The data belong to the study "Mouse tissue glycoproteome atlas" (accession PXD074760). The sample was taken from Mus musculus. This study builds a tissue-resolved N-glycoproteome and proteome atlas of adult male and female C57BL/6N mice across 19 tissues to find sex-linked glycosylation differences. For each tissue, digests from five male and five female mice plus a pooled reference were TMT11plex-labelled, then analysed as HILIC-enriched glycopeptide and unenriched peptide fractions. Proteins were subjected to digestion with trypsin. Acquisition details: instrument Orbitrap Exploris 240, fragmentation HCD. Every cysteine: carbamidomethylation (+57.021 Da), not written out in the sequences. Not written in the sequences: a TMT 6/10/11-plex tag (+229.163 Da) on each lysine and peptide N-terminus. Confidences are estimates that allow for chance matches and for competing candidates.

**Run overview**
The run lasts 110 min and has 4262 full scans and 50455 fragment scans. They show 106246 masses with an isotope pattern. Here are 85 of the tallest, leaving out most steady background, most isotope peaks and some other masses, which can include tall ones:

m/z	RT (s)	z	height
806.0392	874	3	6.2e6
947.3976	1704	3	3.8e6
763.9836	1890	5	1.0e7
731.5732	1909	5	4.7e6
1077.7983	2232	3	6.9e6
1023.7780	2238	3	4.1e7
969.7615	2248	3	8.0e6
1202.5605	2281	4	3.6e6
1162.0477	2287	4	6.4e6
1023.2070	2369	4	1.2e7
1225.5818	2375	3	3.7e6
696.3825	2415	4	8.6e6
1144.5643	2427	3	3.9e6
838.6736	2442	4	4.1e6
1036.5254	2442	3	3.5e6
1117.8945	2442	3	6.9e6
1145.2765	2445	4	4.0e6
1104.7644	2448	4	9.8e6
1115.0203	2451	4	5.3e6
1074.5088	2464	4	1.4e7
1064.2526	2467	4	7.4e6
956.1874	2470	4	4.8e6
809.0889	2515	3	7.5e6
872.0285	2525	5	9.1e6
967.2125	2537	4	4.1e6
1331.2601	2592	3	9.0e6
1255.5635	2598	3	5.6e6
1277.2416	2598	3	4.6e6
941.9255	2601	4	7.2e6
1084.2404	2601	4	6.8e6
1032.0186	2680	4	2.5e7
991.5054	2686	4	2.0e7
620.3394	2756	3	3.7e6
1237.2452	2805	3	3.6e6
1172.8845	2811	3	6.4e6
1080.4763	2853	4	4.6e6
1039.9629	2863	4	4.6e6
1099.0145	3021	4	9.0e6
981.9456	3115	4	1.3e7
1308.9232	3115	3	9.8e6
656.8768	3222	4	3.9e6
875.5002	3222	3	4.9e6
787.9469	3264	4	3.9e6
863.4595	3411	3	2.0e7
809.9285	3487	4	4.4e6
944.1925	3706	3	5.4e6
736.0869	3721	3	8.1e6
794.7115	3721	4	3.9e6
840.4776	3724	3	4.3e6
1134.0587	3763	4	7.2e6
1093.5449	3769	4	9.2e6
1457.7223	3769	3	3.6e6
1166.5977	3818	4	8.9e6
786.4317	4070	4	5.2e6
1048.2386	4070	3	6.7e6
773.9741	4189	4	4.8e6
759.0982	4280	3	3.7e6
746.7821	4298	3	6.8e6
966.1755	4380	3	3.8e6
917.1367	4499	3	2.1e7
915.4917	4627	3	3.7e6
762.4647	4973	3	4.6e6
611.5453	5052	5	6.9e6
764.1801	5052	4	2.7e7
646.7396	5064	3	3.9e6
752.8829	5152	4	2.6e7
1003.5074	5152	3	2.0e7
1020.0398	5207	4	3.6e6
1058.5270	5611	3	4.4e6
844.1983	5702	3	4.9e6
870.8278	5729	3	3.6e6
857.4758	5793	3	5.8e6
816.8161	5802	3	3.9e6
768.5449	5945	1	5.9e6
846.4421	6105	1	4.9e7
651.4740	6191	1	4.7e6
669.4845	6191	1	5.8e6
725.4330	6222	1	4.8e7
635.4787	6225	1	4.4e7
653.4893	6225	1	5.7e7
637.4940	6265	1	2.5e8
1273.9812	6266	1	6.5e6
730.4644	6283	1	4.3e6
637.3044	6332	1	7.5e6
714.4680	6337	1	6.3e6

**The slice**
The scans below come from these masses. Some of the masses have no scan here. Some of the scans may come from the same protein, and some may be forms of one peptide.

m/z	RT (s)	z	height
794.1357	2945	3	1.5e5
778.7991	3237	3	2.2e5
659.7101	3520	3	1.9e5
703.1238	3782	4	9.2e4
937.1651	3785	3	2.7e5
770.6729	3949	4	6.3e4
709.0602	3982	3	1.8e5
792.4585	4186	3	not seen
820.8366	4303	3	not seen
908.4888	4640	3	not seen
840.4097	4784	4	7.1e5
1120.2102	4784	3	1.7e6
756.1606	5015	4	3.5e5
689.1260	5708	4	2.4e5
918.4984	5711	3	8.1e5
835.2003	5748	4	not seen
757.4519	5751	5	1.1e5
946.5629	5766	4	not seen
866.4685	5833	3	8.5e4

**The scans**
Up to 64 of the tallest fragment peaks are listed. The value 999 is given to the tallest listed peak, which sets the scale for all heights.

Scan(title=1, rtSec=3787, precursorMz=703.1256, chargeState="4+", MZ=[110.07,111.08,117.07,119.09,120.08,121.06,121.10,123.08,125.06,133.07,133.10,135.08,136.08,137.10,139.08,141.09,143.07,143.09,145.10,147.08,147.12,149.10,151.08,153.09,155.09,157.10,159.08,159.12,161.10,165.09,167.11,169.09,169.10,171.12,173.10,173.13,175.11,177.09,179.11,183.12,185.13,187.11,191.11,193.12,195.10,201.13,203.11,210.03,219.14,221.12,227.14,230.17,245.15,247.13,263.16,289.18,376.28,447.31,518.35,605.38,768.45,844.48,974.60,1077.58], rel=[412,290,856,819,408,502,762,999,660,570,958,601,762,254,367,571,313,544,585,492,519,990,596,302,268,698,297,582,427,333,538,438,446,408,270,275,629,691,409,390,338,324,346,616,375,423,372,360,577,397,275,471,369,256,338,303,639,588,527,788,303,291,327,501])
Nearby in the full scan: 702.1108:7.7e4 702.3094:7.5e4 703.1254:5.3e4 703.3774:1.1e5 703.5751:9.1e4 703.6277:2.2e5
Annotation: 376.28 = y1 +K, 447.31 = y2 +A, 518.35 = y3 +A, 605.38 = y4 +S, 768.45 = y5 +Y, 1077.58 = b9, 844.48 = b6-H2O, 120.08 = imm(F), 136.08 = imm(Y), 230.17 = tag ion
Assignment: ILMTSSASGIYGNFGQANYSAAK (90%)
From: Peroxisomal multifunctional enzyme type 2 (Hsd17b4, P51660)

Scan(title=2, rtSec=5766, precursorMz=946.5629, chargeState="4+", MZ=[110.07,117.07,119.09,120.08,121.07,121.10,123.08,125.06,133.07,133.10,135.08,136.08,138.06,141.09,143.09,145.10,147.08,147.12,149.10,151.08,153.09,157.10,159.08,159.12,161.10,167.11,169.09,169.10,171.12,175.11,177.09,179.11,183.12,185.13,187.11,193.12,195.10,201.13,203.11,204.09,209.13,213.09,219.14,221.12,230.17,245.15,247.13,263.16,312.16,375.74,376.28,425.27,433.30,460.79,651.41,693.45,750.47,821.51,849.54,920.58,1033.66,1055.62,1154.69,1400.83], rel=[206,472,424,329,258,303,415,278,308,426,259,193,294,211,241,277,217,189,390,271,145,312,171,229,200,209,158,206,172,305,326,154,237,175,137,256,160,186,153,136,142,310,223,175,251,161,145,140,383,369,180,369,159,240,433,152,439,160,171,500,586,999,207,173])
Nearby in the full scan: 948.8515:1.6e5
Annotation: 376.28 = y1 +K, 433.30 = y2 +G, 693.45 = y4 +FI, 821.51 = y5 +Q, 1055.62 = y7 +PH, 1154.69 = y8 +V, 1400.83 = y10 +FV, 651.41 = b4, 750.47 = b5 +V, 849.54 = b6 +V, 920.58 = b7 +A, 1033.66 = b8 +I, 312.16 = PDV internal, 110.07 = imm(H), 120.08 = imm(F), 230.17 = tag ion
Assignment: LPPNVVAIPDVVQAATGADILVFVVPHQFIGK (90%)
From: Glycerol-3-phosphate dehydrogenase [NAD(+)], cytoplasmic (Gpd1, P13707)

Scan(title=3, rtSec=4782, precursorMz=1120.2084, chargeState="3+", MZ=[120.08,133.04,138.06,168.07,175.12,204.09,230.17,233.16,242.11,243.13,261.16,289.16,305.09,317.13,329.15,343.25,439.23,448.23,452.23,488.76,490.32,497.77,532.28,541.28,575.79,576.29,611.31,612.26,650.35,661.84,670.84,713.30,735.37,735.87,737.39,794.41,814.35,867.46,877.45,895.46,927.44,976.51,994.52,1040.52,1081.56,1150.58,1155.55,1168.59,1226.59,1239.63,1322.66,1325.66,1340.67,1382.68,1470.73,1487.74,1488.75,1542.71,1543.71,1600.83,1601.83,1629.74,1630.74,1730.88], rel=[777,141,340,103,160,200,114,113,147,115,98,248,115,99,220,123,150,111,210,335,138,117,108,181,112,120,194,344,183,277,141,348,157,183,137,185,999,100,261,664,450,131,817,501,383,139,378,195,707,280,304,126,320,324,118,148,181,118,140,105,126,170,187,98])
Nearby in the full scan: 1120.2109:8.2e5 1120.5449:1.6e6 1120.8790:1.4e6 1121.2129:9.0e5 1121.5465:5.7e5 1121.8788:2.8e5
Annotation: 175.12 = y1 +R, 289.16 = y3 +GG, 452.23 = y4 +Y, 612.26 = y5 +C, 713.30 = y6 +T, 814.35 = y7 +T, 927.44 = y8 +I, 1040.52 = y9 +L, 1155.55 = y10 +D, 1226.59 = y11 +A, 1325.66 = y12 +V, 1382.68 = y13 +G, 1542.71 = y14 +C, 1629.74 = y15 +S, 343.25 = b1 +L, 490.32 = b2 +F, 650.35 = b3 +C, 737.39 = b4 +S, 794.41 = b5 +G, 895.46 = b6 +T, 994.52 = b7 +V, 1081.56 = b8 +S, 1168.59 = b9 +S, 1239.63 = b10 +A, 1340.67 = b11 +T, 1487.74 = b12 +F, 1600.83 = b13 +L, 877.45 = b6-H2O, 976.51 = b7-H2O, 1150.58 = b9-H2O, 1322.66 = b11-H2O, 867.46 = a6, 233.16 = FL-CO internal, 243.13 = LE internal, 261.16 = FL internal, 305.09 = CSG internal, 317.13 = CGV internal, 120.08 = imm(F), 133.04 = imm(C(cam)), 230.17 = tag ion, 1488.75 = b12 M+1, 1543.71 = y14 M+1, 1601.83 = b13 M+1, 1630.74 = y15 M+1
Assignment: LFCSGTVSSATFLESCGVADLITTCYGGR (99%)
From: Glycerol-3-phosphate dehydrogenase [NAD(+)], cytoplasmic (Gpd1, P13707)

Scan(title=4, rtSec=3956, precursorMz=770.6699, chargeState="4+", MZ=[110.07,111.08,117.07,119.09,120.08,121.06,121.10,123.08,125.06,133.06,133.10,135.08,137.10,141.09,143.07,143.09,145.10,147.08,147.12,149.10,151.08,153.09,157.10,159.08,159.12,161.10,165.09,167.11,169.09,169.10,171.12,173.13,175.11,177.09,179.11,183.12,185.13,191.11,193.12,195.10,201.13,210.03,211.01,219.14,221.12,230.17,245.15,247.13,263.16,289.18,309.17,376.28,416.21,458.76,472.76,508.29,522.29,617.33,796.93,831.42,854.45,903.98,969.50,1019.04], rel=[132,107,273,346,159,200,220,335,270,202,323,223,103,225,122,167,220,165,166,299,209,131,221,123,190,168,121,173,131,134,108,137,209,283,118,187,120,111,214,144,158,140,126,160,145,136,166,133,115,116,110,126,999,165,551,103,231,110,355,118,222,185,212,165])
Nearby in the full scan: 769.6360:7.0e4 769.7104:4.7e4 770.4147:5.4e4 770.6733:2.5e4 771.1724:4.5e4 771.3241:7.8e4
Annotation: 796.93 = y14++, 854.45 = y15++ +D, 903.98 = y16++ +V, 969.50 = y17++ +M, 1019.04 = y18++ +V, 617.33 = b3 +YSH, 309.17 = b3++, 831.42 = b5 +VD, 416.21 = b5++, 472.76 = b6++ +L, 522.29 = b7++ +V, 110.07 = imm(H), 120.08 = imm(F), 230.17 = tag ion
Assignment: YSHVDLVVMVDGFEGEKGAVVAGSR (90%)
From: Serine--tRNA ligase, cytoplasmic (Sars1, P26638)

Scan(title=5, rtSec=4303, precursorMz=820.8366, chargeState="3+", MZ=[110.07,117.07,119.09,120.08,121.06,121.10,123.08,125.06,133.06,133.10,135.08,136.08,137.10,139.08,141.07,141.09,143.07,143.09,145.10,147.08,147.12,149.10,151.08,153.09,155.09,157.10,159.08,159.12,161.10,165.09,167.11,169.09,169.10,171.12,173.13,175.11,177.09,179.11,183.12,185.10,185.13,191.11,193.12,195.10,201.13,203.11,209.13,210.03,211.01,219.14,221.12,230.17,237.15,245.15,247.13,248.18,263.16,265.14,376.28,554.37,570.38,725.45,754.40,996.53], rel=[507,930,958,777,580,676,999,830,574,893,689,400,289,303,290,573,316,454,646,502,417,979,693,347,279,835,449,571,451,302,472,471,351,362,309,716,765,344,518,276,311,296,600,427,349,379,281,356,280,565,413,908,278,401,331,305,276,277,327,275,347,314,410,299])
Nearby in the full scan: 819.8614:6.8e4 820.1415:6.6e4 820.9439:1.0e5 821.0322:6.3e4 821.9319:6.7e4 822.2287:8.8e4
Annotation: 376.28 = y1 +K, 554.37 = y6++, 725.45 = y10++, 570.38 = b4, 120.08 = imm(F), 230.17 = tag ion
Assignment: GALVIVNDLGGDFKGIGK (60%)
From: Peroxisomal multifunctional enzyme type 2 (Hsd17b4, P51660), if the peptide is right

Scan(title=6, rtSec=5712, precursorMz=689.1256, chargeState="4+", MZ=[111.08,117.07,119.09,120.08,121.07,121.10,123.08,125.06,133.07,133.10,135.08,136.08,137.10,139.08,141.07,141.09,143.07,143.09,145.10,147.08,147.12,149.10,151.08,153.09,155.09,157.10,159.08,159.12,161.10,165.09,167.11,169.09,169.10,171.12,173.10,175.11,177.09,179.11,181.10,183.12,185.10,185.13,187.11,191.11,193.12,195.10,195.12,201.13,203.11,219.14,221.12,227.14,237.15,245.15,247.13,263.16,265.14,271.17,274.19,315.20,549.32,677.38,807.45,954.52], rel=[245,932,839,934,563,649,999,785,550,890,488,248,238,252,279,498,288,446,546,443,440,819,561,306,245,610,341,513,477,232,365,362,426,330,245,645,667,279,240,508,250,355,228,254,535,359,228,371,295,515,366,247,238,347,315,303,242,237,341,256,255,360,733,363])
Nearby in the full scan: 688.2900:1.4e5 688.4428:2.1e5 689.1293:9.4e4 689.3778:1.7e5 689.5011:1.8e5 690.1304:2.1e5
Annotation: 274.19 = y2 +VR, 549.32 = b3 +YGV, 677.38 = b4 +Q, 120.08 = imm(F), 136.08 = imm(Y)
Assignment: YGVQLSQIQSVISGFEAQLSDVR (60%)
From: Keratin, type I cytoskeletal 19 (Krt19, P19001) (or a close relative), if the peptide is right

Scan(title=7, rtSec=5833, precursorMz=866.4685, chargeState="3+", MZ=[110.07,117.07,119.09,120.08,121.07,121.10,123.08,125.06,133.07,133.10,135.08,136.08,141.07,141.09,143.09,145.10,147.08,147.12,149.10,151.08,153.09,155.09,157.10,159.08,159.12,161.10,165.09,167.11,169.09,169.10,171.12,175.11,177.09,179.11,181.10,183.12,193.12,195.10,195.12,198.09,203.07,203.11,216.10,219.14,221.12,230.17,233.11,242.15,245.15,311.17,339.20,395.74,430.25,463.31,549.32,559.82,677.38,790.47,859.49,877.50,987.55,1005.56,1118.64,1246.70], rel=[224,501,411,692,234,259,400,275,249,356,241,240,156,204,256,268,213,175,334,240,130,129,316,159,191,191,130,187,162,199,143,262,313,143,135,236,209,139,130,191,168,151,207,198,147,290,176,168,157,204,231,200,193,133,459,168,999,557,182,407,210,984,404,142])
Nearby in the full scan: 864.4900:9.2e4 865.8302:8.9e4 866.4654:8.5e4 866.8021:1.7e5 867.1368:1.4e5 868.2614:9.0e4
Annotation: 233.11 = y2 +DV, 549.32 = b3 +YGV, 677.38 = b4 +Q, 790.47 = b5 +L, 877.50 = b6 +S, 1005.56 = b7 +Q, 1118.64 = b8 +I, 1246.70 = b9 +Q, 859.49 = b6-H2O, 987.55 = b7-H2O, 120.08 = imm(F), 136.08 = imm(Y), 230.17 = tag ion
Assignment: YGVQLSQIQSVISGFEAQLSDV (90%)
From: Keratin, type I cytoskeletal 19 (Krt19, P19001) (or a close relative)

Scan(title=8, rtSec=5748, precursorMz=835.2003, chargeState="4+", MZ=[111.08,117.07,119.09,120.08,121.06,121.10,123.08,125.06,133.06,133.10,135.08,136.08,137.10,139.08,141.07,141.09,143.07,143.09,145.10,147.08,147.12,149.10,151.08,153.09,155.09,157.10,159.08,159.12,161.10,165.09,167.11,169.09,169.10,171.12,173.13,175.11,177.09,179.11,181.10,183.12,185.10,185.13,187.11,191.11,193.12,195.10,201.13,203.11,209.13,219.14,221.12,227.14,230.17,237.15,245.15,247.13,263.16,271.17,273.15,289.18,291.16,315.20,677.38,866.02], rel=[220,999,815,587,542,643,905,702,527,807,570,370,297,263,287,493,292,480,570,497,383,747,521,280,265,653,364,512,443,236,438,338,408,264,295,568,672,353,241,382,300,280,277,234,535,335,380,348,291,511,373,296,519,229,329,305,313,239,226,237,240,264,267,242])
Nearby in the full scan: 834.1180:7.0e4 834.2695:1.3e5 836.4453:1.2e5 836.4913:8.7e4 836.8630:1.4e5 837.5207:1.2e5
Annotation: 677.38 = b4, 120.08 = imm(F), 136.08 = imm(Y), 230.17 = tag ion
Assignment: YGVQLSQIQSVISGFEAQLSDVRADIER (60%); or VSGARM(ox)HAAYIRPGGVHQMLTNNRIWR via the M+1 peak (10%)
The evidence is split between these peptides.
From: Keratin, type I cytoskeletal 19 (Krt19, P19001) (or a close relative), if the peptide is right

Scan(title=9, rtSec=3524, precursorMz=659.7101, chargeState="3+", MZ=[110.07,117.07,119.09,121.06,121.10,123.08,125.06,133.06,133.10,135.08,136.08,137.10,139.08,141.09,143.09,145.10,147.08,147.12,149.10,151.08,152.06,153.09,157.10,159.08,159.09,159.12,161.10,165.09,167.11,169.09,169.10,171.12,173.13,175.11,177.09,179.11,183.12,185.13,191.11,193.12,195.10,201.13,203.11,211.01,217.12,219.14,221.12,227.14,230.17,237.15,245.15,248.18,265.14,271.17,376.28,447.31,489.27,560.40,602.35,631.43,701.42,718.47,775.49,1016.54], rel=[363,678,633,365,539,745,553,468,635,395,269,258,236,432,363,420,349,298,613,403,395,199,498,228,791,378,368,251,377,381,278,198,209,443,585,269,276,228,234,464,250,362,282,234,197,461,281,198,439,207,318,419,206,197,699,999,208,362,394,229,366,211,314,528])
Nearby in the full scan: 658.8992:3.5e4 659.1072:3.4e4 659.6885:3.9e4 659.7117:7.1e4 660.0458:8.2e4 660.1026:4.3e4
Annotation: 376.28 = y1 +K, 447.31 = y2 +A, 560.40 = y3 +I, 631.43 = y4 +A, 718.47 = y5 +S, 775.49 = y6 +G, 489.27 = b2 +VC, 602.35 = b3 +I, 701.42 = b4 +V, 1016.54 = b8, 159.09 = imm(W), 230.17 = tag ion
Assignment: VCIVGSGNWGSAIAK (99%)
From: Glycerol-3-phosphate dehydrogenase [NAD(+)], cytoplasmic (Gpd1, P13707)

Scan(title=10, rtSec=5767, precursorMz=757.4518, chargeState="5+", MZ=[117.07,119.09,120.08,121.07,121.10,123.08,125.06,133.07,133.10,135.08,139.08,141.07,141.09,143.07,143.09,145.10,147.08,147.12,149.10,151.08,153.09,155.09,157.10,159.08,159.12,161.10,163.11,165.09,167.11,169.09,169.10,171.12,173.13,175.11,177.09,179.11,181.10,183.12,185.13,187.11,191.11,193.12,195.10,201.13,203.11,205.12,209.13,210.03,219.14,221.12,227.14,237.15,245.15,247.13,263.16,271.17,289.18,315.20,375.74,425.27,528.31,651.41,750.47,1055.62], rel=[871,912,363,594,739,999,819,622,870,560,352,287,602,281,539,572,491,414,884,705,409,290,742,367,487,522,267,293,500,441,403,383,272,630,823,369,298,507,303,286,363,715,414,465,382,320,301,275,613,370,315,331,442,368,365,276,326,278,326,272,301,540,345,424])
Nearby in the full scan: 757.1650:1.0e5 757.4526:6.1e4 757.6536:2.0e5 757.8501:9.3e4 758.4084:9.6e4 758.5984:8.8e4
The same neutral mass as scan 2, in a different charge state and at about the same time. The peaks in common include that scan's b4, b5 and y7.
Annotation: 1055.62 = y7, 528.31 = y7++, 651.41 = b4, 750.47 = b5 +V, 120.08 = imm(F)
Assignment: LPPNVVAIPDVVQAATGADILVFVVPHQFIGK (60%)
From: Glycerol-3-phosphate dehydrogenase [NAD(+)], cytoplasmic (Gpd1, P13707), if the peptide is right

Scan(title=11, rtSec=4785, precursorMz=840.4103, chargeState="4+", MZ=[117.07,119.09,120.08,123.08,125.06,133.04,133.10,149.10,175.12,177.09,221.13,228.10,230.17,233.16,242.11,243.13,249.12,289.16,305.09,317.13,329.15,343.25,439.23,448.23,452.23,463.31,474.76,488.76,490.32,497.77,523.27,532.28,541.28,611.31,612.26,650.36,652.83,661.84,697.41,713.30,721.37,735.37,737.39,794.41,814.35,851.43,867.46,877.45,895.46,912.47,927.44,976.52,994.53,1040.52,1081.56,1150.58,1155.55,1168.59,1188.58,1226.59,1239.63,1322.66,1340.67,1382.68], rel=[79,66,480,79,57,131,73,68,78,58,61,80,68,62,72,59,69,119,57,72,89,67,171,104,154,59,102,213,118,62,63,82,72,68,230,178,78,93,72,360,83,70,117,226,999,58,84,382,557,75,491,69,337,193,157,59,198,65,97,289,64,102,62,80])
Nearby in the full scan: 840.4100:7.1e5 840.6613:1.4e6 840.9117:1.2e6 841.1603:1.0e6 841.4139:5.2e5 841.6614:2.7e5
Same neutral mass as scan 3, at another charge and at about the same time. Recurring here: scan 3's y5, y6, y7, y8, y9, y10, y11 and y13.
Annotation: 175.12 = y1 +R, 289.16 = y3 +GG, 452.23 = y4 +Y, 612.26 = y5 +C, 713.30 = y6 +T, 814.35 = y7 +T, 927.44 = y8 +I, 1040.52 = y9 +L, 1155.55 = y10 +D, 1226.59 = y11 +A, 1382.68 = y13 +GV, 343.25 = b1 +L, 490.32 = b2 +F, 650.36 = b3 +C, 737.39 = b4 +S, 794.41 = b5 +G, 895.46 = b6 +T, 994.53 = b7 +V, 1081.56 = b8 +S, 1168.59 = b9 +S, 1239.63 = b10 +A, 1340.67 = b11 +T, 877.45 = b6-H2O, 976.52 = b7-H2O, 1150.58 = b9-H2O, 1322.66 = b11-H2O, 867.46 = a6, 221.13 = TF-CO internal, 243.13 = LE internal, 249.12 = TF internal, 305.09 = CSG internal, 317.13 = CGV internal, 120.08 = imm(F), 133.04 = imm(C(cam)), 230.17 = tag ion
Assignment: LFCSGTVSSATFLESCGVADLITTCYGGR (99%)
From: Glycerol-3-phosphate dehydrogenase [NAD(+)], cytoplasmic (Gpd1, P13707)

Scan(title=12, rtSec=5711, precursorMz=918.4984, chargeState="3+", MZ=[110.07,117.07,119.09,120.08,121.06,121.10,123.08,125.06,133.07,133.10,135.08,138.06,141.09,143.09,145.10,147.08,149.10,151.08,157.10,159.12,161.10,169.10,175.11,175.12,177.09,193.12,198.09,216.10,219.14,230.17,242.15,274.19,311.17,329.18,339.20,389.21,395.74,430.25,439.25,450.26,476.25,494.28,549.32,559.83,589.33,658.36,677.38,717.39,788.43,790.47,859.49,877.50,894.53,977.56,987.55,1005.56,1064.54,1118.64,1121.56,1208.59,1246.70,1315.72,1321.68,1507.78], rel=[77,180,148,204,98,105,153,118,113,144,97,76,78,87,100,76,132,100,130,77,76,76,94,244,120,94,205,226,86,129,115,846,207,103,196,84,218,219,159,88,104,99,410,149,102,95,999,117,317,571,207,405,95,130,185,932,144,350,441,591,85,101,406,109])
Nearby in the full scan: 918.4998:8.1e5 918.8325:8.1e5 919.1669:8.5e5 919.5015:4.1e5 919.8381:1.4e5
Compared with scan 7, the neutral mass is about 156.09 Da heavier. Shared peaks include scan 7's b3, b4, b5, b6, b7, b8 and b9.
Annotation: 175.12 = y1 +R, 274.19 = y2 +V, 389.21 = y3 +D, 476.25 = y4 +S, 589.33 = y5 +L, 717.39 = y6 +Q, 788.43 = y7 +A, 1064.54 = y9 +FE, 1121.56 = y10 +G, 1208.59 = y11 +S, 1321.68 = y12 +I, 1507.78 = y14 +SV, 450.26 = b2 +YG, 549.32 = b3 +V, 677.38 = b4 +Q, 790.47 = b5 +L, 877.50 = b6 +S, 1005.56 = b7 +Q, 1118.64 = b8 +I, 1246.70 = b9 +Q, 859.49 = b6-H2O, 987.55 = b7-H2O, 1315.72 = b10-H2O, 977.56 = a7, 198.09 = SQ-H2O internal, 216.10 = SQ internal, 242.15 = QL internal, 311.17 = QLS-H2O internal, 329.18 = QLS internal, 120.08 = imm(F), 230.17 = tag ion
Assignment: YGVQLSQIQSVISGFEAQLSDVR (99%)
From: Keratin, type I cytoskeletal 19 (Krt19, P19001) (or a close relative)

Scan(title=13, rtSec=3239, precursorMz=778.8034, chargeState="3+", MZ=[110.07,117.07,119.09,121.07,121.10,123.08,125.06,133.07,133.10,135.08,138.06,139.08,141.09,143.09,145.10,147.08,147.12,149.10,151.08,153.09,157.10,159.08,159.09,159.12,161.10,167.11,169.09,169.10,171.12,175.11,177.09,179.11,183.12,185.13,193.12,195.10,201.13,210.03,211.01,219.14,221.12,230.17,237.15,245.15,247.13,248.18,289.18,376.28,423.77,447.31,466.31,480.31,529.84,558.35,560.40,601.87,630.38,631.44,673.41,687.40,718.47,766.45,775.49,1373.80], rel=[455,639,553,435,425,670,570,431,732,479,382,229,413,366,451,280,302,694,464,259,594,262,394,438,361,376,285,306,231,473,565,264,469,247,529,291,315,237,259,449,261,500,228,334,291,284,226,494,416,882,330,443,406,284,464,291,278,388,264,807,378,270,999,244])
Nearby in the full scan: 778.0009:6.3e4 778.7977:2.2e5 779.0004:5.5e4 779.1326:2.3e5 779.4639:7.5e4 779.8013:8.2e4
Against scan 9, the neutral mass is about 357.28 Da heavier. The peaks in common include scan 9's y1, y2, y3, y4, y5 and y6. Shifted by that mass: scan 9's b8 to 1373.80 (b9 here).
Annotation: 376.28 = y1 +K, 447.31 = y2 +A, 560.40 = y3 +I, 631.44 = y4 +A, 718.47 = y5 +S, 775.49 = y6 +G, 423.77 = b3++ +KVC, 480.31 = b4++ +I, 529.84 = b5++ +V, 558.35 = b6++ +G, 601.87 = b7++ +S, 630.38 = b8++ +G, 1373.80 = b9 +N, 687.40 = b9++, 159.09 = imm(W), 230.17 = tag ion
Assignment: KVCIVGSGNWGSAIAK (90%)
From: Glycerol-3-phosphate dehydrogenase [NAD(+)], cytoplasmic (Gpd1, P13707)

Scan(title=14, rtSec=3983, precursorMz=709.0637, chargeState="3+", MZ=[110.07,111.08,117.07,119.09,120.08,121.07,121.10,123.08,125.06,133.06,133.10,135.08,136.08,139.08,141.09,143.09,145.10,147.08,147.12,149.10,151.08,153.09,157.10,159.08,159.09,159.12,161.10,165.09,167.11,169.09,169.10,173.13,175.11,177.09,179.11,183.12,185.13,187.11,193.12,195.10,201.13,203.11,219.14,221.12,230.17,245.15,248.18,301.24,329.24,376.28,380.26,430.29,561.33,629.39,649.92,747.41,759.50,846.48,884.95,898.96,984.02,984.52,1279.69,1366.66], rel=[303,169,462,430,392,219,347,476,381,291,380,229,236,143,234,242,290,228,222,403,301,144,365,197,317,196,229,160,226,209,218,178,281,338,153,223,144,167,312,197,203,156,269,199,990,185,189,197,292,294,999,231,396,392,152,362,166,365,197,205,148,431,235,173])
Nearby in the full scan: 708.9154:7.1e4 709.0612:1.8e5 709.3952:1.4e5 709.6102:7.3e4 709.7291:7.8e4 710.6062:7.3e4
Annotation: 376.28 = y1 +K, 759.50 = y5, 380.26 = y5++, 1279.69 = y9, 898.96 = y13++, 329.24 = b1 +V, 430.29 = b2 +T, 561.33 = b3 +M, 747.41 = b4 +W, 846.48 = b5 +V, 1366.66 = b9, 629.39 = y4-NH3, 301.24 = a1, 120.08 = imm(F), 159.09 = imm(W), 230.17 = tag ion
Assignment: VTMWVFEEDIGGRK (99%)
From: Glycerol-3-phosphate dehydrogenase [NAD(+)], cytoplasmic (Gpd1, P13707)

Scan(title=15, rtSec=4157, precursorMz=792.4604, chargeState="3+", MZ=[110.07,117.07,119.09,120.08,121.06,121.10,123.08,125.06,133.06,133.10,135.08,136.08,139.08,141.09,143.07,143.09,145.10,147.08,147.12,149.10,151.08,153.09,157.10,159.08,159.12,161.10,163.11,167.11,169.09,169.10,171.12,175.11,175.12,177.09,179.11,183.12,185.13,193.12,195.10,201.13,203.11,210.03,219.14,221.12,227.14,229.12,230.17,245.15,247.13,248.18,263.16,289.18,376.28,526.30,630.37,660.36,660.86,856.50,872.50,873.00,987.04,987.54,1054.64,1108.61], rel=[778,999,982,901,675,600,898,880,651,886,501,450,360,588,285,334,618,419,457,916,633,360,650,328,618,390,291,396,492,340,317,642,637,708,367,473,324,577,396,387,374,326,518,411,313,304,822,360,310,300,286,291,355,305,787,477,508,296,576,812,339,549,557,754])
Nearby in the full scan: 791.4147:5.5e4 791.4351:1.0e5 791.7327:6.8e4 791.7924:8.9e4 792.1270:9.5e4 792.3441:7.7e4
Annotation: 175.12 = y1 +R, 856.50 = y8, 1054.64 = y10 +VV, 872.50 = y16++, 630.37 = b4, 660.36 = b10++, 987.04 = b17++, 120.08 = imm(F), 230.17 = tag ion, 660.86 = b10++ M+1, 873.00 = y16++ M+1, 987.54 = b17++ M+1
Assignment: TALDTFGRIDVVVNNAGILR via the M+2 peak (65%)
From: Peroxisomal multifunctional enzyme type 2 (Hsd17b4, P51660), if the peptide is right

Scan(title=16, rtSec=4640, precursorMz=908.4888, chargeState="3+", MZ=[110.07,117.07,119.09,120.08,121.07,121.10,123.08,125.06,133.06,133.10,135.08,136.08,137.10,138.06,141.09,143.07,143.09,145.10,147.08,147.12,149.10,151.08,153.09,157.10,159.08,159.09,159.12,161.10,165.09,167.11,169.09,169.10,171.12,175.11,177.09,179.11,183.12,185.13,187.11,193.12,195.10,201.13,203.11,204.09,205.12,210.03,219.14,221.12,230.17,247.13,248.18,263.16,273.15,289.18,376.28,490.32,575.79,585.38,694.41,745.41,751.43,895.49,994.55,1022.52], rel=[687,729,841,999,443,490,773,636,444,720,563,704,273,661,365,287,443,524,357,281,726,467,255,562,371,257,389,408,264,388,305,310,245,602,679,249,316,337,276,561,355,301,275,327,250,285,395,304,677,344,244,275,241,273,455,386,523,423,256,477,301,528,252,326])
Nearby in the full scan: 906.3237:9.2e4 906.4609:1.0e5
Annotation: 376.28 = y1 +K, 490.32 = y3 +GG, 694.41 = y5 +GF, 751.43 = y6 +G, 895.49 = y8 +GS, 994.55 = y9 +V, 585.38 = b3 +ELI, 745.41 = b4 +C, 1022.52 = b6 +YN, 120.08 = imm(F), 136.08 = imm(Y), 230.17 = tag ion
Assignment: ELICYNQFSVFVVGSGGFGGK (90%)
From: Peroxisomal multifunctional enzyme type 2 (Hsd17b4, P51660)

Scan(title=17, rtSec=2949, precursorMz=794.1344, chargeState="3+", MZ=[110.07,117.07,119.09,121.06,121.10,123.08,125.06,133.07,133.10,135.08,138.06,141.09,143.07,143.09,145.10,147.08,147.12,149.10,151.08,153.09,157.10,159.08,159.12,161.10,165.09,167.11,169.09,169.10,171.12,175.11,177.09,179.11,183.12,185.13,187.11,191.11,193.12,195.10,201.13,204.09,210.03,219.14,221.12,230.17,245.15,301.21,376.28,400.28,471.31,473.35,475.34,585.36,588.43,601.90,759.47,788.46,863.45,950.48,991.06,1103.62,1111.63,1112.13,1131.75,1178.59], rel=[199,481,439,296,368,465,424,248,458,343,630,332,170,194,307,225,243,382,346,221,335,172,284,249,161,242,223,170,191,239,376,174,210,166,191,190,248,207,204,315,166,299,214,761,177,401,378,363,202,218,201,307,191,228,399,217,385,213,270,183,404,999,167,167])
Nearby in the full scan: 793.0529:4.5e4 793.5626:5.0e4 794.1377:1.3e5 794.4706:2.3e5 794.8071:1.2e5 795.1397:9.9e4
Annotation: 376.28 = y1 +K, 475.34 = y2 +V, 588.43 = y3 +L, 473.35 = y4++ +K, 1131.75 = y6 +GE, 601.90 = y7++ +A, 759.47 = y10++ +SVE, 991.06 = y14++, 301.21 = b1 +A, 400.28 = b2 +V, 471.31 = b3 +A, 585.36 = b4 +N, 863.45 = b6 +YD, 950.48 = b7 +S, 1178.59 = b9 +VE, 788.46 = parent-NH3+++, 230.17 = tag ion
Assignment: AVANYDSVEAGEKLVK (99%)
From: Peroxisomal multifunctional enzyme type 2 (Hsd17b4, P51660)

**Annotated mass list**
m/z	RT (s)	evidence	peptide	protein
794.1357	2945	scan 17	AVANYDSVEAGEKLVK	Hsd17b4
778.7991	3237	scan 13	KVCIVGSGNWGSAIAK	Gpd1
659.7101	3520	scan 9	VCIVGSGNWGSAIAK	Gpd1
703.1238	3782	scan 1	ILMTSSASGIYGNFGQANYSAAK	Hsd17b4
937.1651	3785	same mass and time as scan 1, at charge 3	ILMTSSASGIYGNFGQANYSAAK	Hsd17b4
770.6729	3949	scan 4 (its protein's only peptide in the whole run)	YSHVDLVVMVDGFEGEKGAVVAGSR	Sars1 (rests on one peptide)
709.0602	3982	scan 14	VTMWVFEEDIGGRK	Gpd1
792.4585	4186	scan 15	TALDTFGRIDVVVNNAGILR via the M+2 peak (uncertain)	Hsd17b4, if the peptide is right
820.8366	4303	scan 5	GALVIVNDLGGDFKGIGK (uncertain)	Hsd17b4, if the peptide is right
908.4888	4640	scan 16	ELICYNQFSVFVVGSGGFGGK	Hsd17b4
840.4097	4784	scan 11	LFCSGTVSSATFLESCGVADLITTCYGGR	Gpd1
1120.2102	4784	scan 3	LFCSGTVSSATFLESCGVADLITTCYGGR	Gpd1
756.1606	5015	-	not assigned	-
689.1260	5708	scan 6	YGVQLSQIQSVISGFEAQLSDVR (uncertain)	Krt19 (or a close relative), if the peptide is right
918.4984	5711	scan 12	YGVQLSQIQSVISGFEAQLSDVR	Krt19 (or a close relative)
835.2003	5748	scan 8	YGVQLSQIQSVISGFEAQLSDVRADIER (uncertain)	Krt19 (or a close relative), if the peptide is right
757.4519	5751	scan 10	LPPNVVAIPDVVQAATGADILVFVVPHQFIGK (uncertain)	Gpd1, if the peptide is right
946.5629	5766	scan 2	LPPNVVAIPDVVQAATGADILVFVVPHQFIGK	Gpd1
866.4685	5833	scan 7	YGVQLSQIQSVISGFEAQLSDV	Krt19 (or a close relative)

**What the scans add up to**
- Scans 1, 16 and 17: 3 peptides of Peroxisomal multifunctional enzyme type 2 (Hsd17b4, P51660). These scans cover residues 69-84, 146-168 and 451-471 of its 735 residues. Scans 5 and 15 may belong here too.
- Scans 2, 3, 9, 11, 13 and 14: 5 peptides of Glycerol-3-phosphate dehydrogenase [NAD(+)], cytoplasmic (Gpd1, P13707). These scans cover residues 5-20, 36-49, 69-100 and 241-269 of its 349 residues. Scan 10 may belong here too.
- Scans 7 and 12: 2 peptides of Keratin, type I cytoskeletal 19 (Krt19, P19001). These scans cover residues 334-356 of its 403 residues. Scans 6 and 8 may belong here too.